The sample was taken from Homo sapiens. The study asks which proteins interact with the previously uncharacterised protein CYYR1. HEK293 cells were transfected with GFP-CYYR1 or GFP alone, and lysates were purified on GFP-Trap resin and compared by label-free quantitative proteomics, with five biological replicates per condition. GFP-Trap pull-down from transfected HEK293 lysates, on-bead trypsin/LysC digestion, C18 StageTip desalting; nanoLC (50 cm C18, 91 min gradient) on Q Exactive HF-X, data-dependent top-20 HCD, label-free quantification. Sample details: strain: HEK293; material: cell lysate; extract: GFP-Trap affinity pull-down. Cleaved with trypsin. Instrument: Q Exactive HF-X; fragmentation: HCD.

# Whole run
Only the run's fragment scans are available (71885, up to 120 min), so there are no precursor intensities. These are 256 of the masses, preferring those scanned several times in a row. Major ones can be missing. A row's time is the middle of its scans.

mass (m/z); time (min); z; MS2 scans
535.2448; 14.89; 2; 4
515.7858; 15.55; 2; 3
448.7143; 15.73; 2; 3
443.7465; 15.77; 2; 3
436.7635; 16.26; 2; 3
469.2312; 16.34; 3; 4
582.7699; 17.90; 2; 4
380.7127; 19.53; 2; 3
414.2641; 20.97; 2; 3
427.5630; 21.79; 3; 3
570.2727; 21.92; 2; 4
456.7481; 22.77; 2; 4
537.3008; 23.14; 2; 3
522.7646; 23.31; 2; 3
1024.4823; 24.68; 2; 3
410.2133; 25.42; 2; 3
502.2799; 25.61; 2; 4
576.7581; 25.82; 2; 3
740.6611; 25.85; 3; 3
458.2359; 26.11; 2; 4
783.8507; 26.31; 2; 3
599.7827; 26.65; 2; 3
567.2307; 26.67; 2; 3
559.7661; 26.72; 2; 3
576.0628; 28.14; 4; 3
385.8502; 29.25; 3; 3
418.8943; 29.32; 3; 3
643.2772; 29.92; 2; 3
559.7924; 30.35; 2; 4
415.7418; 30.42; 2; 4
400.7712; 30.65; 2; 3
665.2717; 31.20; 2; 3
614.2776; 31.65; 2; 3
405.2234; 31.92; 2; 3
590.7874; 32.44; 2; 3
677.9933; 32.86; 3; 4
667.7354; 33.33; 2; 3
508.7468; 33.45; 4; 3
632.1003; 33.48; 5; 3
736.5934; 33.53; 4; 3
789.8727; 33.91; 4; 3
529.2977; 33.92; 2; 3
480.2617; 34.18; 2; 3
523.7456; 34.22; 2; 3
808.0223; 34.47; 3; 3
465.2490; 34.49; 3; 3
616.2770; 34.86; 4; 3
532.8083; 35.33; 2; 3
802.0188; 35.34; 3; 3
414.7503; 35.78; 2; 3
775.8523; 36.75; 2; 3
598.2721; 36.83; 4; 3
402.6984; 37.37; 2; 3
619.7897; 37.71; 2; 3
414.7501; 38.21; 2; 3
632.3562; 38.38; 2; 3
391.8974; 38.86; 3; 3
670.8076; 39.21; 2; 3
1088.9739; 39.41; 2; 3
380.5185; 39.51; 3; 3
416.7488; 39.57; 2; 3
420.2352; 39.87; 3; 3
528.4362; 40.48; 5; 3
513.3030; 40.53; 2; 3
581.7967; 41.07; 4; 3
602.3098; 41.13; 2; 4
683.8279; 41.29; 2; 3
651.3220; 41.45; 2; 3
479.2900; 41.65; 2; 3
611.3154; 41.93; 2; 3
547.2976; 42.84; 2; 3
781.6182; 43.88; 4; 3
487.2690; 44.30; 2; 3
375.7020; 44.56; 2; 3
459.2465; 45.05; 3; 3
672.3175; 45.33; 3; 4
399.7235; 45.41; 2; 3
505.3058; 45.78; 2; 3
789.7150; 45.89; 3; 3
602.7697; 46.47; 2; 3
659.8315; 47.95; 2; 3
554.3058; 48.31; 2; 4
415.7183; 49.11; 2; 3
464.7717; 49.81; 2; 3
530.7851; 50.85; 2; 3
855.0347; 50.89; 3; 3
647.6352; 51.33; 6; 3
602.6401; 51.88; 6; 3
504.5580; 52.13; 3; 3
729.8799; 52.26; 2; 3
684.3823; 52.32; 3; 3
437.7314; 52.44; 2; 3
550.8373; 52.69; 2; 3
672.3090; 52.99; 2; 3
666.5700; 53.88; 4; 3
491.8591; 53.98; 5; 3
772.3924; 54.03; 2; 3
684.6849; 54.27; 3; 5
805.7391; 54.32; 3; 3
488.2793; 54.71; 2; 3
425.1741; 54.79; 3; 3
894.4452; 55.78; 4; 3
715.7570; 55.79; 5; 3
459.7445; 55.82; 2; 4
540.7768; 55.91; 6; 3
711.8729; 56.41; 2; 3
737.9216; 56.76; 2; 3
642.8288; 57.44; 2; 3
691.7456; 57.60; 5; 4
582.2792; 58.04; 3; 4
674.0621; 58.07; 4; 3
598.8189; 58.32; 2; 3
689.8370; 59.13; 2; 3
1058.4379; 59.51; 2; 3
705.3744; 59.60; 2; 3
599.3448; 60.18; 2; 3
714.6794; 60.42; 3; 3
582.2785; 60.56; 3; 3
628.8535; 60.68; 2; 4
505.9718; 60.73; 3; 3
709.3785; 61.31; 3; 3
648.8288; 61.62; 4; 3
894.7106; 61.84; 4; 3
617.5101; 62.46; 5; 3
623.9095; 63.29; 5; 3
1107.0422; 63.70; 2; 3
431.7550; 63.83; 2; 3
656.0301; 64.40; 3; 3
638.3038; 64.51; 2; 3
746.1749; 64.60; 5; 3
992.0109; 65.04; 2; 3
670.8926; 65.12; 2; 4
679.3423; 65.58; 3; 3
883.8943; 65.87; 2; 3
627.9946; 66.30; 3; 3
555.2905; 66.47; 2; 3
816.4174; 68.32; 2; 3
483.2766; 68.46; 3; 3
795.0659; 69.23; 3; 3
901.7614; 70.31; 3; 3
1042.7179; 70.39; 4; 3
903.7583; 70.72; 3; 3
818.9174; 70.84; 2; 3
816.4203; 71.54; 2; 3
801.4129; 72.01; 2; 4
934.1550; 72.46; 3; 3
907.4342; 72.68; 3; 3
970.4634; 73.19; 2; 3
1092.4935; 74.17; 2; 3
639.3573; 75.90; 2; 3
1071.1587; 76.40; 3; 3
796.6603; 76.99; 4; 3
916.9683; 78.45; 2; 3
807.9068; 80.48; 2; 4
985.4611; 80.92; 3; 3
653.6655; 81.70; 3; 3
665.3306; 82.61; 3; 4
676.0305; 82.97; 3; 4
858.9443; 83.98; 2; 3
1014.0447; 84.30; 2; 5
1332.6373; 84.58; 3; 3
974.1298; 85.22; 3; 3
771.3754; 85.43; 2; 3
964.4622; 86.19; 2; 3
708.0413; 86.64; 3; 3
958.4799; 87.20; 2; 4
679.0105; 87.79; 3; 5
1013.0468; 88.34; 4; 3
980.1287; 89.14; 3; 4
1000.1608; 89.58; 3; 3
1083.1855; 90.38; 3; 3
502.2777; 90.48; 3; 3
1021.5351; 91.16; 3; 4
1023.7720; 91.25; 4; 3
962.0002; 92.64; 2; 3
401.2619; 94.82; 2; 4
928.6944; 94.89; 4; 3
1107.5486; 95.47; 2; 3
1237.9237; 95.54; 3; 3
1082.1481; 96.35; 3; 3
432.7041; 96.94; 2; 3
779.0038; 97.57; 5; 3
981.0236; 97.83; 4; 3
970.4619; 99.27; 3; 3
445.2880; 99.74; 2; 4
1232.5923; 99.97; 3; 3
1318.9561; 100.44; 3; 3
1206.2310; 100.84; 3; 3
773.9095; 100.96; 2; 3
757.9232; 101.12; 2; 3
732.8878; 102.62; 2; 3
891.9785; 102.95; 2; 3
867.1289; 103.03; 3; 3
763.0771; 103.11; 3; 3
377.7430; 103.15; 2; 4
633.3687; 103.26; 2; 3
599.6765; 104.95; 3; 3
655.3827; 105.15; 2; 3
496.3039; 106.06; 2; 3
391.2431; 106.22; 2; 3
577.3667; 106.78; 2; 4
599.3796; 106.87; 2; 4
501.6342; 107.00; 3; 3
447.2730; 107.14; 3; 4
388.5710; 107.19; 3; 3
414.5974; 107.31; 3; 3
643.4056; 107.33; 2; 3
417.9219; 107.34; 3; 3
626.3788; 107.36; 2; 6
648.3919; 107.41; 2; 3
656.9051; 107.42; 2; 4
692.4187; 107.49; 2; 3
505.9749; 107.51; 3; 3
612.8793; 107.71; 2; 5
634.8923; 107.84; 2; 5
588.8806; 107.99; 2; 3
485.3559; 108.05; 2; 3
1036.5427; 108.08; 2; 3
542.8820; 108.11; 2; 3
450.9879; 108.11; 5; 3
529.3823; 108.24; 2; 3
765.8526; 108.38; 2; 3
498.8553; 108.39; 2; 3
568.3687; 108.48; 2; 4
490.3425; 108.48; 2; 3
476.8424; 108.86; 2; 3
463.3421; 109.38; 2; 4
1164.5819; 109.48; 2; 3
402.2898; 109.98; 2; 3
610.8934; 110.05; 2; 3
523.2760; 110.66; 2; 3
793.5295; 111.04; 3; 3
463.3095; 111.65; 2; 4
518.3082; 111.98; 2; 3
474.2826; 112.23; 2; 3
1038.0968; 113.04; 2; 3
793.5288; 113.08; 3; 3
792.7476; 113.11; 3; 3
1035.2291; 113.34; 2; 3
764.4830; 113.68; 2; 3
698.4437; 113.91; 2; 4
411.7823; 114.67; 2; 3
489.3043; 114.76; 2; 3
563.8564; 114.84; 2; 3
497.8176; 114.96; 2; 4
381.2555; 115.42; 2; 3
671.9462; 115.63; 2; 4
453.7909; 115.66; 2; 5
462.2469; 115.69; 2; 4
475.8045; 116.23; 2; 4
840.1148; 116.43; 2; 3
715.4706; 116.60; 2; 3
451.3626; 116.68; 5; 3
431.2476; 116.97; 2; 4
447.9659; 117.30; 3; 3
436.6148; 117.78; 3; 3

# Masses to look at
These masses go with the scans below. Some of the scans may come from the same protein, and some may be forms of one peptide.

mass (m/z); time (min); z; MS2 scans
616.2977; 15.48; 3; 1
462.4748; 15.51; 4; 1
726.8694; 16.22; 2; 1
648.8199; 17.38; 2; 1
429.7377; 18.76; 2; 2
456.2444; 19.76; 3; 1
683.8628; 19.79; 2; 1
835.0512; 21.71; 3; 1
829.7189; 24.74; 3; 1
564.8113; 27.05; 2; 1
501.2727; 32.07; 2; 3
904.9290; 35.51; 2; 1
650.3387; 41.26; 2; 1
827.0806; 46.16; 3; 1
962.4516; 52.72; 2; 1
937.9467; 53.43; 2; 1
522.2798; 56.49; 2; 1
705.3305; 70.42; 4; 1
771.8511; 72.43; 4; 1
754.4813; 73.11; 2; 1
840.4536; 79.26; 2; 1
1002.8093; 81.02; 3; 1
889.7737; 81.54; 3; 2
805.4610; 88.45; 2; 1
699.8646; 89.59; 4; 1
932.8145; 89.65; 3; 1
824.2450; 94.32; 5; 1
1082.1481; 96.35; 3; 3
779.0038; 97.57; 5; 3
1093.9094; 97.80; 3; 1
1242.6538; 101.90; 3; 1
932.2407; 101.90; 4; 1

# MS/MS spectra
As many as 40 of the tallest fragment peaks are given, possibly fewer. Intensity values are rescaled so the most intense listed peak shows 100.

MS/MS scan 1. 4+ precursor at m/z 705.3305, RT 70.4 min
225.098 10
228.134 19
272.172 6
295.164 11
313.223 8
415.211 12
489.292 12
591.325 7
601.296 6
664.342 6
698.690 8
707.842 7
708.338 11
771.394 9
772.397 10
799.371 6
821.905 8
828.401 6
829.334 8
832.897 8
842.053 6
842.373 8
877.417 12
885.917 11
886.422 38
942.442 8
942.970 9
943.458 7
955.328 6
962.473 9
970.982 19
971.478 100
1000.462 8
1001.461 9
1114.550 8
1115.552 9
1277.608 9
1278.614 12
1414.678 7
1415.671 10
Peptide matches:
1) HSAAADDDGDKWSLLLNGRDEEQYI (possible, 60%)
2) another sequence or form (possible, 40%)
Protein: Copper-transporting ATPase 2 (ATP7B, P35670), if the peptide is right
Fragment matches: b2 225.098, y2 295.164, b22^3+ 799.371, b23^3+ 842.053, b10 955.328
Probably co-isolated: GIGIENIHYLNDGLWHMK (3+, m/z 704.02): b3 228.134, y3 415.211, y6 771.394, y7 886.422, y8 1000.462

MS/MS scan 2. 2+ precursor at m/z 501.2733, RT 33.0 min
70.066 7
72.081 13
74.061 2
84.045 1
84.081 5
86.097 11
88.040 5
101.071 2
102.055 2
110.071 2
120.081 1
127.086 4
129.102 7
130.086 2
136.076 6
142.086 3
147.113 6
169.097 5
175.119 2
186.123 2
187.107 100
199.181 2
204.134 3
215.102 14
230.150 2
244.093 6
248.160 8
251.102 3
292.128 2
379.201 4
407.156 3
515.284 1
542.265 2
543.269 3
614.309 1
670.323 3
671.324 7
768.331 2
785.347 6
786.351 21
Peptide matches:
1) PGGKFPVDGK (possible, 40%)
2) another sequence or form (possible, 60%)
Protein: Copper-transporting ATPase 2 (ATP7B, P35670), if the peptide is right
Fragment matches: immonium P 70.066, immonium V 72.081, immonium K-NH3 84.081, immonium D 88.040, immonium F 120.081, a2 127.086, y1-H2O 129.102, y1-NH3 130.086, y1 147.113, y2-H2O 186.123, y2-NH3 187.107, y2 204.134, VD internal 215.102, y5 515.284

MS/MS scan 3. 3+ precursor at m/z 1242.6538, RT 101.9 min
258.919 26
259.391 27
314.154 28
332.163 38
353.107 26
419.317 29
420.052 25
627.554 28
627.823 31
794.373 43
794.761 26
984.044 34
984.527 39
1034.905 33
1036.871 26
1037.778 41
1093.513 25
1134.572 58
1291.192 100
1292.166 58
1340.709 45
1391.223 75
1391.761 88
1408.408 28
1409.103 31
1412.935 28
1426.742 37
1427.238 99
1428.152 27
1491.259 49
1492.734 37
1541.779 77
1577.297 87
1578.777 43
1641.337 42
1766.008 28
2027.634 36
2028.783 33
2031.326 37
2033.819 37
Peptide matches:
1) LMSLQATEATVVTLGEDNLIIREEQVPMELVQR (probable, 90%)
Protein: Copper-transporting ATPase 2 (ATP7B, P35670)
Fragment matches: b3-H2O 314.154, b3 332.163, y16^2+ 984.044, y19^2+ 1134.572, y22^2+ 1291.192, y23^2+ 1340.709, y24^2+ 1391.223, y25^2+ 1426.742, y25^2+ isotope 1427.238, y26^2+ 1491.259, b28^2+ 1541.779, y28^2+ 1577.297, y29^2+ 1641.337

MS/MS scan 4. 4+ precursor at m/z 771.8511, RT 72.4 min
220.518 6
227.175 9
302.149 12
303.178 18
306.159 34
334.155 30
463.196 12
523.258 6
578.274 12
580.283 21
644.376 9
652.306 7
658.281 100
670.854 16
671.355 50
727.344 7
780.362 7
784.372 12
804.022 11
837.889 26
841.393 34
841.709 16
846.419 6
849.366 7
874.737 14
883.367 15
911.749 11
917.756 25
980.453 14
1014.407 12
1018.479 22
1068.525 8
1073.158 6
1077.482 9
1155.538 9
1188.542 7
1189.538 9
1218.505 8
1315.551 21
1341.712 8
Peptide matches:
1) FWEVIS[-18.0106]DEHGIDPTGTYHGDSDLQLDR (unlikely, 15%)
2) FWEVISD[-18.0106]EHGIDPTGTYHGDSDLQLDR (unlikely, 10%)
3) FWEVISDE[-18.0106]HGIDPTGTYHGDSDLQLDR (unlikely, 10%)
4) another sequence or form (likely, 65%)
These differ only in where the modification sits.
Protein: Tubulin beta chain (TUBB, P07437), if the peptide is right
Fragment matches (best match): a2 306.159, b2 334.155, b3 463.196, y10^2+ 578.274, y5 644.376, y14-H2O^2+ 780.362, y22^3+ 804.022, y15^2+ 837.889, b7-H2O 841.393, y23^3+ 841.709, y24^3+ 874.737, y25^3+ 917.756, y18^2+ 980.453, y9 1018.479, y10 1155.538

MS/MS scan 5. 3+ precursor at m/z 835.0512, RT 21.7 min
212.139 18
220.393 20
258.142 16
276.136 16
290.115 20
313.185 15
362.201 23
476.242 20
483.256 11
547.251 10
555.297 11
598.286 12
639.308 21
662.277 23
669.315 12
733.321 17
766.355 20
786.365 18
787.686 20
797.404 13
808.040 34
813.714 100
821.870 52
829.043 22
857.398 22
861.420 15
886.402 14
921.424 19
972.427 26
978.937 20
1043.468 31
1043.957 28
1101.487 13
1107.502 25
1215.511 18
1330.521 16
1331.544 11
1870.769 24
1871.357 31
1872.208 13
Peptide matches:
1) AAM[+15.9949]KEDAKPSKDNEDAFYNSQK (confident, 99%)
Protein: TBC1 domain family member 4 (TBC1D4, O60343)
Fragment matches: y2-NH3 258.142, M[+15.9949]K internal 276.136, b3 290.115, KPS internal 313.185, y3 362.201, y4 476.242, b5-CH4SO 483.256, b5 547.251, y5 639.308, b6 662.277, b7-CH4SO 669.315, b7 733.321, b14^2+ 766.355, y6 786.365, y20^3+ 787.686, prec-CH4SO^3+ 813.714, y14^2+ 821.870, prec-H2O^3+ 829.043, y7 857.398, b8 861.420, y16^2+ 921.424, y8 972.427, y17^2+ 978.937, y18^2+ 1043.468, y9 1101.487, y19^2+ 1107.502, y10 1215.511, y11 1330.521

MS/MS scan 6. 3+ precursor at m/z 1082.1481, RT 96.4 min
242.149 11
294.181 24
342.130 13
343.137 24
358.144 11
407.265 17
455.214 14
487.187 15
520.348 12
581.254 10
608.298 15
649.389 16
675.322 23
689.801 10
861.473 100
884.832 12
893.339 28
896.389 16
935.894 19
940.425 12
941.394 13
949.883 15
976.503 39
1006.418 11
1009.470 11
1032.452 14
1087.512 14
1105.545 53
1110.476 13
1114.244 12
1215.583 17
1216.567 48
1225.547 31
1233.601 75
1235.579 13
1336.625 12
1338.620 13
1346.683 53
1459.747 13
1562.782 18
Peptide matches:
1) SCWPPNHQT[-18.0106]PM[+15.9949]EEFCIIQEDPDELLFK (unlikely, 10%)
2) SCWPPNHQTPM[+15.9949]E[-18.0106]EFCIIQEDPDELLFK (unlikely, 10%)
3) SCWPPNHQTPM[+15.9949]EE[-18.0106]FCIIQEDPDELLFK (unlikely, 10%)
4) S[-18.0106]CWPPNHQTPM[+15.9949]EEFCIIQEDPDELLFK (unlikely, 5%)
5) another sequence or form (likely, 65%)
These differ only in where the modification sits.
Protein: Programmed cell death protein 2-like (PDCD2L, Q9BRP1), if the peptide is right
Fragment matches (best match): IQ internal 242.149, y2 294.181, EDP internal 342.130, y3 407.265, PDEL internal 455.214, y4 520.348, y10-H2O^2+ 608.298, y5 649.389, y7 861.473, b15-NH3^2+ 884.832, b15^2+ 893.339, b16^2+ 949.883, y8 976.503, b17^2+ 1006.418, y9-H2O 1087.512, y9 1105.545, y10-H2O 1215.583, y10-NH3 1216.567, y10 1233.601, y11 1346.683, y12 1459.747, y13 1562.782

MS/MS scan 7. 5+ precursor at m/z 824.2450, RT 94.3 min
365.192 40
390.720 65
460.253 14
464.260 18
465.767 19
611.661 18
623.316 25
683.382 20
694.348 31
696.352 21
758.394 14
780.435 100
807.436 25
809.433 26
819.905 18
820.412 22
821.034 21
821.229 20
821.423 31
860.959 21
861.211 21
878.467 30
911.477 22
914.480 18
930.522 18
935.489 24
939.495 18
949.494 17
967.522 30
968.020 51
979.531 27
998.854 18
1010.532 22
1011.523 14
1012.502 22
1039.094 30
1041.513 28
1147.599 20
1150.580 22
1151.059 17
Peptide matches:
1) NHLVTLPEAIHFLTEIEVLDVRENPNLVMPPKPADR (probable, 90%)
Protein: Protein flightless-1 homolog (FLII, Q13045)
Fragment matches: b3 365.192, y7^2+ 390.720, b4 464.260, y16^3+ 611.661, y6 683.382, y7 780.435, y8 911.477, b17^2+ 979.531, b26^3+ 998.854, y9 1010.532

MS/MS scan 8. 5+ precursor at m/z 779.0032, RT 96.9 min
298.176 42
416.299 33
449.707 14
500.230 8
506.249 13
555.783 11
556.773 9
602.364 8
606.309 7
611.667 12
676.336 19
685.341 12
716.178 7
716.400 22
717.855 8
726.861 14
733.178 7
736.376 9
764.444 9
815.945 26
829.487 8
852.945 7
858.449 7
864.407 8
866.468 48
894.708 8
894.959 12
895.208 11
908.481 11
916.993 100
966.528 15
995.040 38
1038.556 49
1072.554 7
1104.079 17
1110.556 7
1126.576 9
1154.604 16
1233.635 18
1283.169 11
Peptide matches:
1) LTTPTYGDLNHLVSATMSGVTTCLRFPGQLNADLRK (probable, 90%)
Protein: Tubulin beta chain (TUBB, P07437) (or a close relative)
Fragment matches: b3-H2O 298.176, y3 416.299, y5 602.364, y16^3+ 611.667, y6 716.400, y13^2+ 764.444, y14^2+ 815.945, y7 829.487, y15^2+ 866.468, y16-NH3^2+ 908.481, y16^2+ 916.993, y17^2+ 966.528, y18^2+ 995.040, y19^2+ 1038.556, y20^2+ 1104.079, y31^3+ 1126.576, y21^2+ 1154.604, y23^2+ 1233.635, y24^2+ 1283.169

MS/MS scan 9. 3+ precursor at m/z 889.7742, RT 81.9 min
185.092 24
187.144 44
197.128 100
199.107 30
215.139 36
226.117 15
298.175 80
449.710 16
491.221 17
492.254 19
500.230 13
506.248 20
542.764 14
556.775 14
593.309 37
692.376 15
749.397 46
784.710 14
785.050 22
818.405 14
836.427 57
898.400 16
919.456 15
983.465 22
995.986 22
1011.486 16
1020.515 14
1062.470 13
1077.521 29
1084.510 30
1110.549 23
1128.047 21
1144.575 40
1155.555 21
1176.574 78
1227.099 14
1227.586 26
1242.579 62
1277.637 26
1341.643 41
Peptide matches:
1) LTTPTYGDLNHLVSATM[+15.9949]SGVTTCLR (confident, 99%)
Protein: Tubulin beta chain (TUBB, P07437) (or a close relative)
Fragment matches: a2 187.144, b2-H2O 197.128, TP internal 199.107, b2 215.139, b3-H2O 298.175, y4 492.254, y10^2+ 542.764, y5 593.309, y6 692.376, y7 749.397, y8 836.427, y9 983.465, y19^2+ 995.986, y10-CH4SO 1020.515, y20^2+ 1077.521, y10 1084.510, y21^2+ 1128.047, y22-CH4SO^2+ 1144.575, y11 1155.555, y22^2+ 1176.574, y23^2+ 1227.099, y12 1242.579, y24^2+ 1277.637, y13 1341.643

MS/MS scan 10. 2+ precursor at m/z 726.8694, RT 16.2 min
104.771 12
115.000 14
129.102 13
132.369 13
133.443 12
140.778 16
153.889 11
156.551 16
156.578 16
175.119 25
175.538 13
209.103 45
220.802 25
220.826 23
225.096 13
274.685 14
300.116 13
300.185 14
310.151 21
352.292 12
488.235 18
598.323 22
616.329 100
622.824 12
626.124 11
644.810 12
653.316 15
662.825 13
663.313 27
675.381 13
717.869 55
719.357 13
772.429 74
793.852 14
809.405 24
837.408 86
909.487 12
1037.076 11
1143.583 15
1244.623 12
Peptide matches:
1) AHTFSHPPSSTKR (confident, 99%)
Protein: TBC1 domain family member 4 (TBC1D4, O60343)
Fragment matches: y1 175.119, b2 209.103, b3 310.151, PPSSTK internal 598.323, y11^2+ 622.824, y6 675.381, prec-H2O^2+ 717.869, y7 772.429, y8 909.487, y10 1143.583, y11 1244.623

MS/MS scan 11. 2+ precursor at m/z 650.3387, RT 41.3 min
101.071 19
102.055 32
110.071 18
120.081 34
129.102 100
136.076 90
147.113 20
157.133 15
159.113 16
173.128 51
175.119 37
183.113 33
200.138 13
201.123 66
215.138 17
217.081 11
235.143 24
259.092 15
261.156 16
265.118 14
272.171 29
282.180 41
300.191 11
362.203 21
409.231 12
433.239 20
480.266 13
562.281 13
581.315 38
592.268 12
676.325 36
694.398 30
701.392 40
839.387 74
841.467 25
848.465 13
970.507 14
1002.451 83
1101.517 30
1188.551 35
Peptide matches:
1) LSEEFLTAHPR (confident, 99%)
Protein: Tubulin-specific chaperone E (TBCE, Q15813)
Fragment matches: immonium E 102.055, immonium H 110.071, immonium F 120.081, a2 173.128, y1 175.119, b2-H2O 183.113, b2 201.123, y2 272.171, y3 409.231, y4 480.266, y5 581.315, y6 694.398, y7 841.467, y8 970.507
Probably co-isolated: ISVYYNEATGGK (2+, m/z 651.32): y1 147.113, y3 261.156, b3 300.191, y4 362.203, y5 433.239, y6 562.281, y7 676.325, y8 839.387, y9 1002.451, y10 1101.517, y11 1188.551

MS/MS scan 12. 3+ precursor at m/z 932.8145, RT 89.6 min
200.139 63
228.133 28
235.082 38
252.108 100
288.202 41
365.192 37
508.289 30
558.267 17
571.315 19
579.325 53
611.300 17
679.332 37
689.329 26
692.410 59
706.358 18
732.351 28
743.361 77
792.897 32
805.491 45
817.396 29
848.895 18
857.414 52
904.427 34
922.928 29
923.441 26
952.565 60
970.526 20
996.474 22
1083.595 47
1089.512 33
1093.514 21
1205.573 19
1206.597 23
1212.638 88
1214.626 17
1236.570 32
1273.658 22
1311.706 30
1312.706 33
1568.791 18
Peptide matches:
1) NHLNQVGHTGGLEQVEMFLLAYAVR (confident, 99%)
Protein: Ubiquitin thioesterase otulin (OTULIN, Q96BN8)
Fragment matches: LN-CO internal 200.139, LN internal 228.133, b2-NH3 235.082, b2 252.108, b3 365.192, y4 508.289, b11^2+ 558.267, y5 579.325, b13^2+ 679.332, b6-NH3 689.329, y6 692.410, b6 706.358, b14^2+ 743.361, b15^2+ 792.897, y7 805.491, b16-NH3^2+ 848.895, b16^2+ 857.414, b17^2+ 922.928, y8 952.565, b18^2+ 996.474, y9 1083.595, y10 1212.638, y11 1311.706, y11 isotope 1312.706, y13 1568.791

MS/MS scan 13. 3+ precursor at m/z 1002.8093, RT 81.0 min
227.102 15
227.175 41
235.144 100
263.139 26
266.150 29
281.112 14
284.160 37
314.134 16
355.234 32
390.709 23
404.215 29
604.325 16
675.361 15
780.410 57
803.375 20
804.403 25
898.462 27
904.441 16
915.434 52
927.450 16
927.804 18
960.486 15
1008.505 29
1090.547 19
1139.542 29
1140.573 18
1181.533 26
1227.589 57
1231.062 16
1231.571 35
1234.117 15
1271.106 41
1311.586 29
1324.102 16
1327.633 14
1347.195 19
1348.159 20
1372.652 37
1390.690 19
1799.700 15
Peptide matches:
1) YVPSVVCLQQVCHQIGD[-18.0106]M[+15.9949]GFEASIAEGK (unlikely, 30%)
2) another sequence or form (likely, 70%)
Protein: Copper-transporting ATPase 2 (ATP7B, P35670), if the peptide is right
Fragment matches: a2 235.144, b2 263.139, VPS-H2O internal 266.150, VPS internal 284.160, y4 404.215, y6 604.325, y7 675.361, y8 804.403, y26^3+ 915.434, y10 1008.505, y22^2+ 1181.533, y23^2+ 1231.062, y23^2+ isotope 1231.571, y25^2+ 1324.102, y26^2+ 1372.652

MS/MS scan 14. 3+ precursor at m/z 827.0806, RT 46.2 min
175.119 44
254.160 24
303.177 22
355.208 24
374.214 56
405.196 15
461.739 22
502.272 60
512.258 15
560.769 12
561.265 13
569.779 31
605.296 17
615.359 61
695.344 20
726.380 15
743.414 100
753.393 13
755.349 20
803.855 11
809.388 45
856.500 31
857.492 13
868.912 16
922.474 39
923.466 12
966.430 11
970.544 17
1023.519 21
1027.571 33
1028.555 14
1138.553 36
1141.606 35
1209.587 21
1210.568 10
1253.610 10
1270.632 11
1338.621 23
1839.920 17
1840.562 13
Peptide matches:
1) RPTPQDNLTDAENGNIQLQAQR (confident, 99%)
Protein: E3 ubiquitin-protein ligase NEDD4 (NEDD4, P46934)
Fragment matches: y1 175.119, b2 254.160, y2 303.177, b3 355.208, y3 374.214, b7^2+ 405.196, b8^2+ 461.739, y4 502.272, b9^2+ 512.258, b10-H2O^2+ 560.769, b10-NH3^2+ 561.265, b10^2+ 569.779, b11^2+ 605.296, y5 615.359, b6 695.344, y6-NH3 726.380, y6 743.414, b14^2+ 755.349, b15-NH3^2+ 803.855, b7 809.388, y7 856.500, b16^2+ 868.912, b8 922.474, y8 970.544, b9 1023.519, y9 1027.571, b10 1138.553, y10 1141.606, b11 1209.587, y11-NH3 1253.610, y11 1270.632, b12 1338.621

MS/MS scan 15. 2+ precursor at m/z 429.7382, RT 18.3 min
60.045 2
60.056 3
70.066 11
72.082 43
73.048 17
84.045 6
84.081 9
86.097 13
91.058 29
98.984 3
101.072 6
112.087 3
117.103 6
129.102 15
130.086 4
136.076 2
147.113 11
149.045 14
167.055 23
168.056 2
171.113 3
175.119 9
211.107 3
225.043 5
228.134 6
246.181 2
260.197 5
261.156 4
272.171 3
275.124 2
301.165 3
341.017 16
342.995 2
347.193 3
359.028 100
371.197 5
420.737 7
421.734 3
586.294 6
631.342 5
Peptide matches:
1) VQELQNK (likely, 70%)
2) VQEIQNK (unlikely, 25%)
Leucine and isoleucine cannot be told apart here.
Protein: Copper-transporting ATPase 2 (ATP7B, P35670) (or a close relative)
Fragment matches (best match): immonium V 72.082, immonium E-H2O 84.045, immonium K-NH3 84.081, immonium L/I 86.097, immonium Q 101.072, y1-H2O 129.102, y1-NH3 130.086, y1 147.113, b2-NH3 211.107, b2 228.134, y2 261.156, y6-H2O^2+ 371.197, prec-H2O^2+ 420.737, y5 631.342

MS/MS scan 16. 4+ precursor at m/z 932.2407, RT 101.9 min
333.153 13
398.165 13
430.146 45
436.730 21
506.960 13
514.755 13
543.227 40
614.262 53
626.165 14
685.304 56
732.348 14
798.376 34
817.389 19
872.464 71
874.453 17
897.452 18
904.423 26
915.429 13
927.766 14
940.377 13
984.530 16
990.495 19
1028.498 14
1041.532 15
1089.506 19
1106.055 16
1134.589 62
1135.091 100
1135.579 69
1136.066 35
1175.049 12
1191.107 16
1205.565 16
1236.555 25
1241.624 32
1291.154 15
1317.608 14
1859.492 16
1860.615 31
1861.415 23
Peptide matches:
1) LMSLQATEATVVTLGEDNLIIREEQVPMELVQR (possible, 60%)
2) another sequence or form (possible, 40%)
Protein: Copper-transporting ATPase 2 (ATP7B, P35670), if the peptide is right
Fragment matches: y7^2+ 436.730, y7 872.464, b10-H2O 1028.498, y17^2+ 1041.532, y18^2+ 1106.055, y19^2+ 1134.589, y19^2+ isotope 1135.091, y20^2+ 1191.107, y21^2+ 1241.624, y22^2+ 1291.154

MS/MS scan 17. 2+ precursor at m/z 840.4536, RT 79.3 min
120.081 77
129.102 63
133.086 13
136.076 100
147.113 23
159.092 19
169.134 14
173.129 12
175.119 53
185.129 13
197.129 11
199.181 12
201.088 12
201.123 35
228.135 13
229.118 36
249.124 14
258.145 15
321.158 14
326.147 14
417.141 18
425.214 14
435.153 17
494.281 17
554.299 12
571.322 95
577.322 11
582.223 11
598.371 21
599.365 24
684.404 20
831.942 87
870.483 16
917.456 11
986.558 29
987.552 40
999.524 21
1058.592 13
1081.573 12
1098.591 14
Peptide matches:
1) RGEIWQFLALQYR (possible, 60%)
2) another sequence or form (possible, 40%)
Protein: TBC1 domain family member 4 (TBC1D4, O60343), if the peptide is right
Fragment matches: immonium F 120.081, immonium Y 136.076, immonium W 159.092, y1 175.119, y2-NH3 321.158, b3-NH3 326.147, prec-NH3^2+ 831.942, b7 917.456

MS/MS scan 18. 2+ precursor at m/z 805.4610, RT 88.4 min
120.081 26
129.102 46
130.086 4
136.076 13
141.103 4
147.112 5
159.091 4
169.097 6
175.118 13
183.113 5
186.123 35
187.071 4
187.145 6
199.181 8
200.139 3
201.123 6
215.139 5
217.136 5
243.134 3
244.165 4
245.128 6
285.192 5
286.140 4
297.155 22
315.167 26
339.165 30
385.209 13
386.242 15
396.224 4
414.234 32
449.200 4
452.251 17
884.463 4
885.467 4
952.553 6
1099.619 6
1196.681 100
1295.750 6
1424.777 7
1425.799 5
Peptide matches:
1) GKEVPFFSVLLFAR (probable, 90%)
Protein: Ubiquitin thioesterase otulin (OTULIN, Q96BN8)
Fragment matches: immonium F 120.081, b2-NH3 169.097, y1 175.118, b2 186.123, PF internal 245.128, b3-H2O 297.155, b3 315.167, a4 386.242, b4-H2O 396.224, b4 414.234, y8 952.553, y9 1099.619, y10 1196.681, y11 1295.750

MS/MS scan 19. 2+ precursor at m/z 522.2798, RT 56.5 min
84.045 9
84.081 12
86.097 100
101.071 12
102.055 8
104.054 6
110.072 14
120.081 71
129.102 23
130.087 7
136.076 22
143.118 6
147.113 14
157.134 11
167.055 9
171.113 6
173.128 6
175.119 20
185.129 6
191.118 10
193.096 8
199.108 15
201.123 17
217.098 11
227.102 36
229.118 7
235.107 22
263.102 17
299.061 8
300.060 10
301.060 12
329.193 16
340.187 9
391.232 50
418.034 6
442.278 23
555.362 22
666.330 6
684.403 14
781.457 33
Peptide matches:
1) FDPEIIGPR (confident, 99%)
Protein: Copper-transporting ATPase 2 (ATP7B, P35670)
Fragment matches: immonium E-H2O 84.045, immonium L/I 86.097, immonium E 102.055, immonium F 120.081, IG-CO internal 143.118, IG internal 171.113, y1 175.119, PE-CO internal 199.108, PE internal 227.102, a2 235.107, b2 263.102, y3 329.193, PEI internal 340.187, y7^2+ 391.232, y4 442.278, y5 555.362, y6 684.403, y7 781.457

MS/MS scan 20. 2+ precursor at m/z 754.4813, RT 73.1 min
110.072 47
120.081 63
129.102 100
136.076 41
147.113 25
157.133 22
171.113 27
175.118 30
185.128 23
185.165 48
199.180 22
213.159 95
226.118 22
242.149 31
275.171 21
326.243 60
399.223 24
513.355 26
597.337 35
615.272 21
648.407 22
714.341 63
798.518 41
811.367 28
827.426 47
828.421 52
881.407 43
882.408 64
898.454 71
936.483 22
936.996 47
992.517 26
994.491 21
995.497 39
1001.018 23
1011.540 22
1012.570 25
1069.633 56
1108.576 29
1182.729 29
Peptide matches:
1) VLLLGDVATLPLRK (probable, 90%)
Protein: Copper-transporting ATPase 2 (ATP7B, P35670)
Fragment matches: y1-H2O 129.102, y1 147.113, a2 185.165, b2 213.159, b3 326.243, LLGD internal 399.223, y4 513.355, y12^2+ 648.407, y7 798.518, y10 1069.633, y11 1182.729

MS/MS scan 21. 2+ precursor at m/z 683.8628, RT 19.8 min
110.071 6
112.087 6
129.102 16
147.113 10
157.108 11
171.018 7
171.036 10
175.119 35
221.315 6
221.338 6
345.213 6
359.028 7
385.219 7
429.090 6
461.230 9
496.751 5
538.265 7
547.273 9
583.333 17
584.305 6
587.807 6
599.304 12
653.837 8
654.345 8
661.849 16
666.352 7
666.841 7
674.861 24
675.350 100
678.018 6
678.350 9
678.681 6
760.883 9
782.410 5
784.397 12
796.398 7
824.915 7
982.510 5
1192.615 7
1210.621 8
Peptide matches:
1) RVEVNGEHATVR (confident, 99%)
Protein: Tubulin-specific chaperone E (TBCE, Q15813)
Fragment matches: immonium H 110.071, immonium R-NH3 112.087, y1-H2O 157.108, y1 175.119, b3 385.219, b8^2+ 461.230, b9^2+ 496.751, b10-H2O^2+ 538.265, b10^2+ 547.273, y5 583.333, b11-H2O^2+ 587.807, prec-H2O^2+ 674.861, prec-NH3^2+ 675.350, b7 784.397, y9 982.510, b11 1192.615, y11 1210.621

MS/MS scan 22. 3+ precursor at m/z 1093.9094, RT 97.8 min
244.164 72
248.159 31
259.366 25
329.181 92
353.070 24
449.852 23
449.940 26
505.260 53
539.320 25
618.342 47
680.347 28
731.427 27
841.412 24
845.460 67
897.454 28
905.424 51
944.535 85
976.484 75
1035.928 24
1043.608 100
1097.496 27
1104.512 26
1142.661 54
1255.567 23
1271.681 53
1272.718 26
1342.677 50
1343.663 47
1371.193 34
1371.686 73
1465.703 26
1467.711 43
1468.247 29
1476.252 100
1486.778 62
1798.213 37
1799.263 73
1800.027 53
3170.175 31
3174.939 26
Peptide matches:
1) TNLPLGPSIDTHGETFLSQEVVVNLLQETK (probable, 90%)
Protein: Exocyst complex component 5 (EXOC5, O00471)
Fragment matches: y2 248.159, b3 329.181, y4 505.260, b5 539.320, y5 618.342, y6 731.427, y7 845.460, b17^2+ 897.454, y8 944.535, y9 1043.608, y10 1142.661, y24^2+ 1342.677, y25^2+ 1371.193, y25^2+ isotope 1371.686, y27^2+ 1476.252

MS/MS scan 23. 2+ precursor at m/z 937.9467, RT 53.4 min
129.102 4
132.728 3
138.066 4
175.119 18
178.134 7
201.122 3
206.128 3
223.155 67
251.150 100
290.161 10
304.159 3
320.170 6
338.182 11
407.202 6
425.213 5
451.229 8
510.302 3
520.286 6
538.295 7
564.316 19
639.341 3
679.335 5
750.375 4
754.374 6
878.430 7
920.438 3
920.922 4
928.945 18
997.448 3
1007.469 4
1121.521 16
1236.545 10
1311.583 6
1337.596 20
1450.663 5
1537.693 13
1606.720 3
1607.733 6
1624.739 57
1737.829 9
Peptide matches:
1) HLSSLTDNEQADIFER (confident, 99%)
Protein: TBC1 domain family member 4 (TBC1D4, O60343)
Fragment matches: y1 175.119, LS internal 201.122, a2 223.155, b2 251.150, y2 304.159, b3-H2O 320.170, b3 338.182, b4-H2O 407.202, b4 425.213, y3 451.229, a5 510.302, b5-H2O 520.286, b5 538.295, y4 564.316, b6 639.341, y5 679.335, y6 750.375, b7 754.374, y7 878.430, prec-H2O^2+ 928.945, b9 997.448, y8 1007.469, y9 1121.521, y10 1236.545, b12 1311.583, y11 1337.596, y12 1450.663, y13 1537.693, y14-H2O 1606.720, y14-NH3 1607.733, y14 1624.739, y15 1737.829

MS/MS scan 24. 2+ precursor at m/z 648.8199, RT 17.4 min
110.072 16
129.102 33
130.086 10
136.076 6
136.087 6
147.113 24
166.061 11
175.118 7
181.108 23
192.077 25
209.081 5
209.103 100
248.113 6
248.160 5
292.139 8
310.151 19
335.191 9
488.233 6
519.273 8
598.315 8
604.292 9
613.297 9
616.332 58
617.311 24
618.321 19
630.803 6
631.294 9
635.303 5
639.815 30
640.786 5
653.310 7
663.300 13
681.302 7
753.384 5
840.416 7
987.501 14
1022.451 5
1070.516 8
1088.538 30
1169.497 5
Relative to scan 10, this peptide measures about 156.10 Da lighter. The peaks in common include scan 10's b2 and b3. Shifted by that mass: scan 10's y6 to 519.273 (y5 here), y7 to 616.332 (y6 here), y8 to 753.384 (y7 here), y10 to 987.501 (y9 here), y11 to 1088.538 (y10 here).
Peptide matches:
1) AHTFSHPPSSTK (confident, 99%)
Protein: TBC1 domain family member 4 (TBC1D4, O60343)
Fragment matches: immonium H 110.072, y1-H2O 129.102, y1-NH3 130.086, y1 147.113, a2 181.108, b2 209.103, y2 248.160, b3-H2O 292.139, b3 310.151, y3 335.191, y5 519.273, y6-H2O 598.315, y11-H2O^2+ 604.292, y11^2+ 613.297, y6 616.332, prec-H2O^2+ 639.815, a6 653.310, b6-H2O 663.300, b6 681.302, y7 753.384, y8 840.416, y9 987.501, y10-H2O 1070.516, y10 1088.538

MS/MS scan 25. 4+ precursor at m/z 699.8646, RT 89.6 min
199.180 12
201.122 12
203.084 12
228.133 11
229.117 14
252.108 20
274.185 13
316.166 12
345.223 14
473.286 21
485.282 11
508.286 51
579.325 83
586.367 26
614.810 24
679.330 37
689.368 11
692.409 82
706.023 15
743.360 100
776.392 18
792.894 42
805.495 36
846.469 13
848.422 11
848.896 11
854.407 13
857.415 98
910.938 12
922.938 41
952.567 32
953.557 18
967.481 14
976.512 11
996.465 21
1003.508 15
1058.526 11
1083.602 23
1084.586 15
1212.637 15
The same neutral mass as scan 12, at another charge and at about the same time. The peaks in common include that scan's b18^2+, y4, y5, y6, y7, y8, y9 and y10.
Peptide matches:
1) NHLNQVGHTGGLEQVEMFLLAYAVR (confident, 99%)
Protein: Ubiquitin thioesterase otulin (OTULIN, Q96BN8)
Fragment matches: VE-CO internal 201.122, LN internal 228.133, VE internal 229.117, b2 252.108, y2 274.185, y3 345.223, y4 508.286, y5 579.325, b12^2+ 614.810, b13^2+ 679.330, y6 692.409, b14^2+ 743.360, y13-NH3^2+ 776.392, b15^2+ 792.894, y7 805.495, b16-H2O^2+ 848.422, b16-NH3^2+ 848.896, b16^2+ 857.415, b17^2+ 922.938, y8 952.567, b18^2+ 996.465, y9 1083.602, y10 1212.637

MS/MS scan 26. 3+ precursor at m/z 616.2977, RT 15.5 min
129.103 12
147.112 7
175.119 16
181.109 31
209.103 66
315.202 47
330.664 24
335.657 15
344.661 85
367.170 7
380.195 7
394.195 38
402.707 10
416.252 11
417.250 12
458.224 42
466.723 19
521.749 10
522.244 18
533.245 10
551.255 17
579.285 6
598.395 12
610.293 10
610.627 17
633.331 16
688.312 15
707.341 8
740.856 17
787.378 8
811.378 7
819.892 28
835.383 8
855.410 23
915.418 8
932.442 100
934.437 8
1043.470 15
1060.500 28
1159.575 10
Peptide matches:
1) HASAPSHVQPSDSEKNR (confident, 99%)
Protein: TBC1 domain family member 4 (TBC1D4, O60343)
Fragment matches: y1 175.119, a2 181.109, b2 209.103, b7-H2O^2+ 335.657, b7^2+ 344.661, b4 367.170, b8^2+ 394.195, y3 417.250, b9^2+ 458.224, y8^2+ 466.723, y9-H2O^2+ 521.749, y9-NH3^2+ 522.244, b6-H2O 533.245, b6 551.255, prec-H2O^3+ 610.293, prec-NH3^3+ 610.627, y5 633.331, b7 688.312, y13^2+ 740.856, b8 787.378, y15-NH3^2+ 811.378, y15^2+ 819.892, y7 835.383, y16^2+ 855.410, y8-NH3 915.418, y8 932.442, y9-NH3 1043.470, y9 1060.500, y10 1159.575

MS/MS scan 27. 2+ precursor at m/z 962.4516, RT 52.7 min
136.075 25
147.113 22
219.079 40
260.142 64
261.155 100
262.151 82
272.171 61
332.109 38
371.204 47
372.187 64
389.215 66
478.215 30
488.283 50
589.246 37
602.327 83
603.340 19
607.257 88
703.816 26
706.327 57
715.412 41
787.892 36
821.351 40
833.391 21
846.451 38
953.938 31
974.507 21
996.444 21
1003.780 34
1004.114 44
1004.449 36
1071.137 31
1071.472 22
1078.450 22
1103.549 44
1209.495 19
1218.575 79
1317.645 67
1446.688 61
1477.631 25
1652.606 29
Peptide matches:
1) MSMKEVDEQMLNVQNK (confident, 99%)
Protein: Tubulin beta chain (TUBB, P07437) (or a close relative)
Fragment matches: y1 147.113, b2 219.079, MK internal 260.142, y2 261.155, b3-H2O 332.109, y3-H2O 371.204, y3-NH3 372.187, y3 389.215, b4 478.215, y4 488.283, b5-H2O 589.246, y5 602.327, b5 607.257, b6 706.327, y6 715.412, y13^2+ 787.892, b7 821.351, y7 846.451, prec-NH3^2+ 953.938, y8 974.507, b9 1078.450, y9 1103.549, b10 1209.495, y10 1218.575, y11 1317.645, y12 1446.688

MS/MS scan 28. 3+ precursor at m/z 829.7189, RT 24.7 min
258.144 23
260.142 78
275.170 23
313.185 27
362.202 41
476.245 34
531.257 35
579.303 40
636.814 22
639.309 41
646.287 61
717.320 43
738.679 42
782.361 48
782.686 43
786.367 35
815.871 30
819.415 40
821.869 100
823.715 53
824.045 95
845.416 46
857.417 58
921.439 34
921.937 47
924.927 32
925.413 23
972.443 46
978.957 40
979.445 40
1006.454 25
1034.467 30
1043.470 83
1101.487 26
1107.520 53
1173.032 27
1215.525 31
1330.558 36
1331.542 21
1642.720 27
Against scan 5, this peptide measures about 16.00 Da lighter. Recurring here: scan 5's y8, y9, y10, y14^2+, y16^2+, y17^2+, y18^2+ and y19^2+. Moved by the same mass, divided by the ion's charge: scan 5's b5 to 531.257, b6 to 646.287, b7 to 717.320, b8 to 845.416, y20^3+ to 782.361.
Peptide matches:
1) AAMKEDAKPSKDNEDAFYNSQK (confident, 99%)
Protein: TBC1 domain family member 4 (TBC1D4, O60343)
Fragment matches: y2-NH3 258.144, MK internal 260.142, y2 275.170, KPS internal 313.185, y3 362.202, y4 476.245, b5 531.257, b11^2+ 579.303, b12^2+ 636.814, y5 639.309, b6 646.287, b7 717.320, y19^3+ 738.679, y20^3+ 782.361, y6 786.367, b15^2+ 815.871, y14^2+ 821.869, prec-H2O^3+ 823.715, prec-NH3^3+ 824.045, b8 845.416, y7 857.417, y16^2+ 921.439, y16^2+ isotope 921.937, b17^2+ 924.927, y8 972.443, y17^2+ 978.957, b18^2+ 1006.454, y18-H2O^2+ 1034.467, y18^2+ 1043.470, y9 1101.487, y19^2+ 1107.520, y20^2+ 1173.032, y10 1215.525, y11 1330.558, y14 1642.720

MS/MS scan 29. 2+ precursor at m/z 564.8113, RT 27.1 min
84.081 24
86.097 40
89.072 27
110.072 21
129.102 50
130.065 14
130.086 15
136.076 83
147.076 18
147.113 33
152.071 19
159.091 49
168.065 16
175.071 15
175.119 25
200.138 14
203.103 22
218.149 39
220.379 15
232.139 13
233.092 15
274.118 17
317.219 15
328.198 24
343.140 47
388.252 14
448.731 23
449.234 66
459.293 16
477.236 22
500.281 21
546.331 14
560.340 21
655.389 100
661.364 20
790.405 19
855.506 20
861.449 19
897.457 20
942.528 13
Peptide matches:
1) WSSIPASKPR (probable, 90%)
Protein: Rab-like protein 6 (RABL6, Q3YEC7)
Fragment matches: immonium K-NH3 84.081, immonium L/I 86.097, immonium W 159.091, y1 175.119, b2 274.118, y6^2+ 328.198, b3-H2O 343.140, y6 655.389, y8 855.506

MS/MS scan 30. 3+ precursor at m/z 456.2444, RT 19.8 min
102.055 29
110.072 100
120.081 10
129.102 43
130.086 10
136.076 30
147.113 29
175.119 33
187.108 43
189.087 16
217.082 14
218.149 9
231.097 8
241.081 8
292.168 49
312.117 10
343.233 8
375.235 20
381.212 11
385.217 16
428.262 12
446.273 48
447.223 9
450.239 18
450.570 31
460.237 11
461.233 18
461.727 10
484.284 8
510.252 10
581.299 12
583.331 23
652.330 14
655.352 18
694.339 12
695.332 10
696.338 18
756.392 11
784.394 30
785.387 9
The same neutral mass as scan 21, at another charge and at about the same time. Shared peaks include that scan's b3, b7, b8^2+, y1 and y5.
Peptide matches:
1) RVEVNGEHATVR (confident, 99%)
Protein: Tubulin-specific chaperone E (TBCE, Q15813)
Fragment matches: immonium E 102.055, immonium H 110.072, b2-NH3^2+ 120.081, y1 175.119, y5^2+ 292.168, y3 375.235, b3 385.217, y4-H2O 428.262, y4 446.273, prec-H2O^3+ 450.239, prec-NH3^3+ 450.570, b8^2+ 461.233, b4 484.284, b5-NH3 581.299, y5 583.331, b6 655.352, b7 784.394

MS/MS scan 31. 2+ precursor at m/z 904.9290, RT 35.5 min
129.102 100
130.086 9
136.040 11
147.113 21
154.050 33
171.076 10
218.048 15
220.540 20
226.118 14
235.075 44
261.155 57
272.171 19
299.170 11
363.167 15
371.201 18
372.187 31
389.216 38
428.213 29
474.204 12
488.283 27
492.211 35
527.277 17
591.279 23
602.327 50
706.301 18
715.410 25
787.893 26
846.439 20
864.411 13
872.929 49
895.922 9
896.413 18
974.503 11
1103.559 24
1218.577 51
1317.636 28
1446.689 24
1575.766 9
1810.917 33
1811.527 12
Against scan 27, this peptide measures about 115.05 Da lighter. Recurring here: scan 27's y6, y7, y8, y9, y10, y11, y12 and y13^2+. Shifted by that mass: scan 27's b4 to 363.167 (b3 here), b5 to 492.211 (b4 here), b6 to 591.279 (b5 here), b7 to 706.301 (b6 here).
Peptide matches:
1) SM[+15.9949]KEVDEQMLNVQNK (confident, 99%)
Protein: Tubulin beta chain (TUBB, P07437) (or a close relative)
Fragment matches: y1-H2O 129.102, y1-NH3 130.086, y1 147.113, b2-CH4SO 171.076, b2 235.075, y2 261.155, b3-CH4SO 299.170, b3 363.167, y3-H2O 371.201, y3-NH3 372.187, y3 389.216, b4-CH4SO 428.213, b4-H2O 474.204, y4 488.283, b4 492.211, b5 591.279, y5 602.327, b6 706.301, y6 715.410, y13^2+ 787.893, y7 846.439, prec-CH4SO^2+ 872.929, prec-H2O^2+ 895.922, prec-NH3^2+ 896.413, y8 974.503, y9 1103.559, y10 1218.577, y11 1317.636, y12 1446.689

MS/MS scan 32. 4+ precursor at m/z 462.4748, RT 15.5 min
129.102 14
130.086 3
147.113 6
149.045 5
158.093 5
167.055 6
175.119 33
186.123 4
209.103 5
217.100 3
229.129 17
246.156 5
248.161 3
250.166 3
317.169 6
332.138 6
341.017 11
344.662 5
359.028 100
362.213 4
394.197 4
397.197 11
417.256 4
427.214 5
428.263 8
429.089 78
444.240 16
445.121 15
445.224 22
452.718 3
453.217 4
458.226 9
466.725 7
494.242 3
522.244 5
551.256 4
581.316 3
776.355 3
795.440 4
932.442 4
Same neutral mass as scan 26, at another charge and at about the same time. Shared peaks include scan 26's b6, b7^2+, b8^2+, b9^2+, y1, y3, y8 and y8^2+.
Peptide matches:
1) HASAPSHVQPSDSEKNR (confident, 99%)
Protein: TBC1 domain family member 4 (TBC1D4, O60343)
Fragment matches: y1-NH3 158.093, y1 175.119, b2 209.103, y5^2+ 317.169, b7^2+ 344.662, b8^2+ 394.197, y3 417.256, b9^2+ 458.226, y8^2+ 466.725, y13^3+ 494.242, y9-NH3^2+ 522.244, b6 551.256, y8 932.442

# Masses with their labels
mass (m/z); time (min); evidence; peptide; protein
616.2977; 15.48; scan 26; HASAPSHVQPSDSEKNR; TBC1D4
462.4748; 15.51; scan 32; HASAPSHVQPSDSEKNR; TBC1D4
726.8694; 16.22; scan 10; AHTFSHPPSSTKR; TBC1D4
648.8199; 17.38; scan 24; AHTFSHPPSSTK; TBC1D4
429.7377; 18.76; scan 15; VQELQNK (I or L uncertain); ATP7B (or a close relative)
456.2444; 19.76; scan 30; RVEVNGEHATVR; TBCE
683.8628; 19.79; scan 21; RVEVNGEHATVR; TBCE
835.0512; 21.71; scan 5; AAM[+15.9949]KEDAKPSKDNEDAFYNSQK; TBC1D4
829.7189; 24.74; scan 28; AAMKEDAKPSKDNEDAFYNSQK; TBC1D4
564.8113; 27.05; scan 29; WSSIPASKPR; RABL6
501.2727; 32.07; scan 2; PGGKFPVDGK (only a guess); ATP7B, if the peptide is right
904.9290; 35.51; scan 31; SM[+15.9949]KEVDEQMLNVQNK; TUBB (or a close relative)
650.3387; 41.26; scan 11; LSEEFLTAHPR; TBCE
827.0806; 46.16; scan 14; RPTPQDNLTDAENGNIQLQAQR; NEDD4
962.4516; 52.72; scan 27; MSMKEVDEQMLNVQNK; TUBB (or a close relative)
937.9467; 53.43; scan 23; HLSSLTDNEQADIFER; TBC1D4
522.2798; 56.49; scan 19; FDPEIIGPR; ATP7B
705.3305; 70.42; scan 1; HSAAADDDGDKWSLLLNGRDEEQYI (uncertain); ATP7B, if the peptide is right
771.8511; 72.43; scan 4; FWEVIS[-18.0106]DEHGIDPTGTYHGDSDLQLDR (only a guess); TUBB, if the peptide is right
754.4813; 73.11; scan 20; VLLLGDVATLPLRK; ATP7B
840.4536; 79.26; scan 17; RGEIWQFLALQYR (uncertain); TBC1D4, if the peptide is right
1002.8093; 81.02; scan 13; YVPSVVCLQQVCHQIGD[-18.0106]M[+15.9949]GFEASIAEGK (only a guess); ATP7B, if the peptide is right
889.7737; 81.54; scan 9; LTTPTYGDLNHLVSATM[+15.9949]SGVTTCLR; TUBB (or a close relative)
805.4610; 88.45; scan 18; GKEVPFFSVLLFAR; OTULIN
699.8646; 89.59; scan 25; NHLNQVGHTGGLEQVEMFLLAYAVR; OTULIN
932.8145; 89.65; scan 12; NHLNQVGHTGGLEQVEMFLLAYAVR; OTULIN
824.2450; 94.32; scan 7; NHLVTLPEAIHFLTEIEVLDVRENPNLVMPPKPADR; FLII
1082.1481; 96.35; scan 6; SCWPPNHQT[-18.0106]PM[+15.9949]EEFCIIQEDPDELLFK (only a guess); PDCD2L, if the peptide is right
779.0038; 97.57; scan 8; LTTPTYGDLNHLVSATMSGVTTCLRFPGQLNADLRK; TUBB (or a close relative)
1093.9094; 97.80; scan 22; TNLPLGPSIDTHGETFLSQEVVVNLLQETK; EXOC5
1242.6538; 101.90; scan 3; LMSLQATEATVVTLGEDNLIIREEQVPMELVQR; ATP7B
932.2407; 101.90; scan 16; LMSLQATEATVVTLGEDNLIIREEQVPMELVQR (uncertain); ATP7B, if the peptide is right

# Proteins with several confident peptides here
- Scans 3, 15, 19 and 20: 4 peptides of Copper-transporting ATPase 2 (ATP7B, P35670). These scans cover residues 608-616, 795-827, 1042-1055 and 1252-1258 of its 1465 residues. 1 of the peptides could also come from a close relative. Scans 1, 2, 13 and 16 may belong here too.
- Scans 5, 10, 23, 24, 26, 28 and 32: 5 peptides of TBC1 domain family member 4 (TBC1D4, O60343). These scans cover residues 180-201, 339-355, 483-498 and 640-652 of its 1298 residues. Scan 17 may belong here too.
- Scans 8, 9, 27 and 31: 4 peptides of Tubulin beta chain (TUBB, P07437). These scans cover residues 217-252 and 321-336 of its 444 residues. Each could also come from a close relative. Scan 4 may belong here too.
- Scans 11, 21 and 30: 2 peptides of Tubulin-specific chaperone E (TBCE, Q15813). These scans cover residues 13-24 and 407-417 of its 527 residues.
- Scans 12, 18 and 25: 2 peptides of Ubiquitin thioesterase otulin (OTULIN, Q96BN8). These scans cover residues 250-263 and 275-299 of its 352 residues.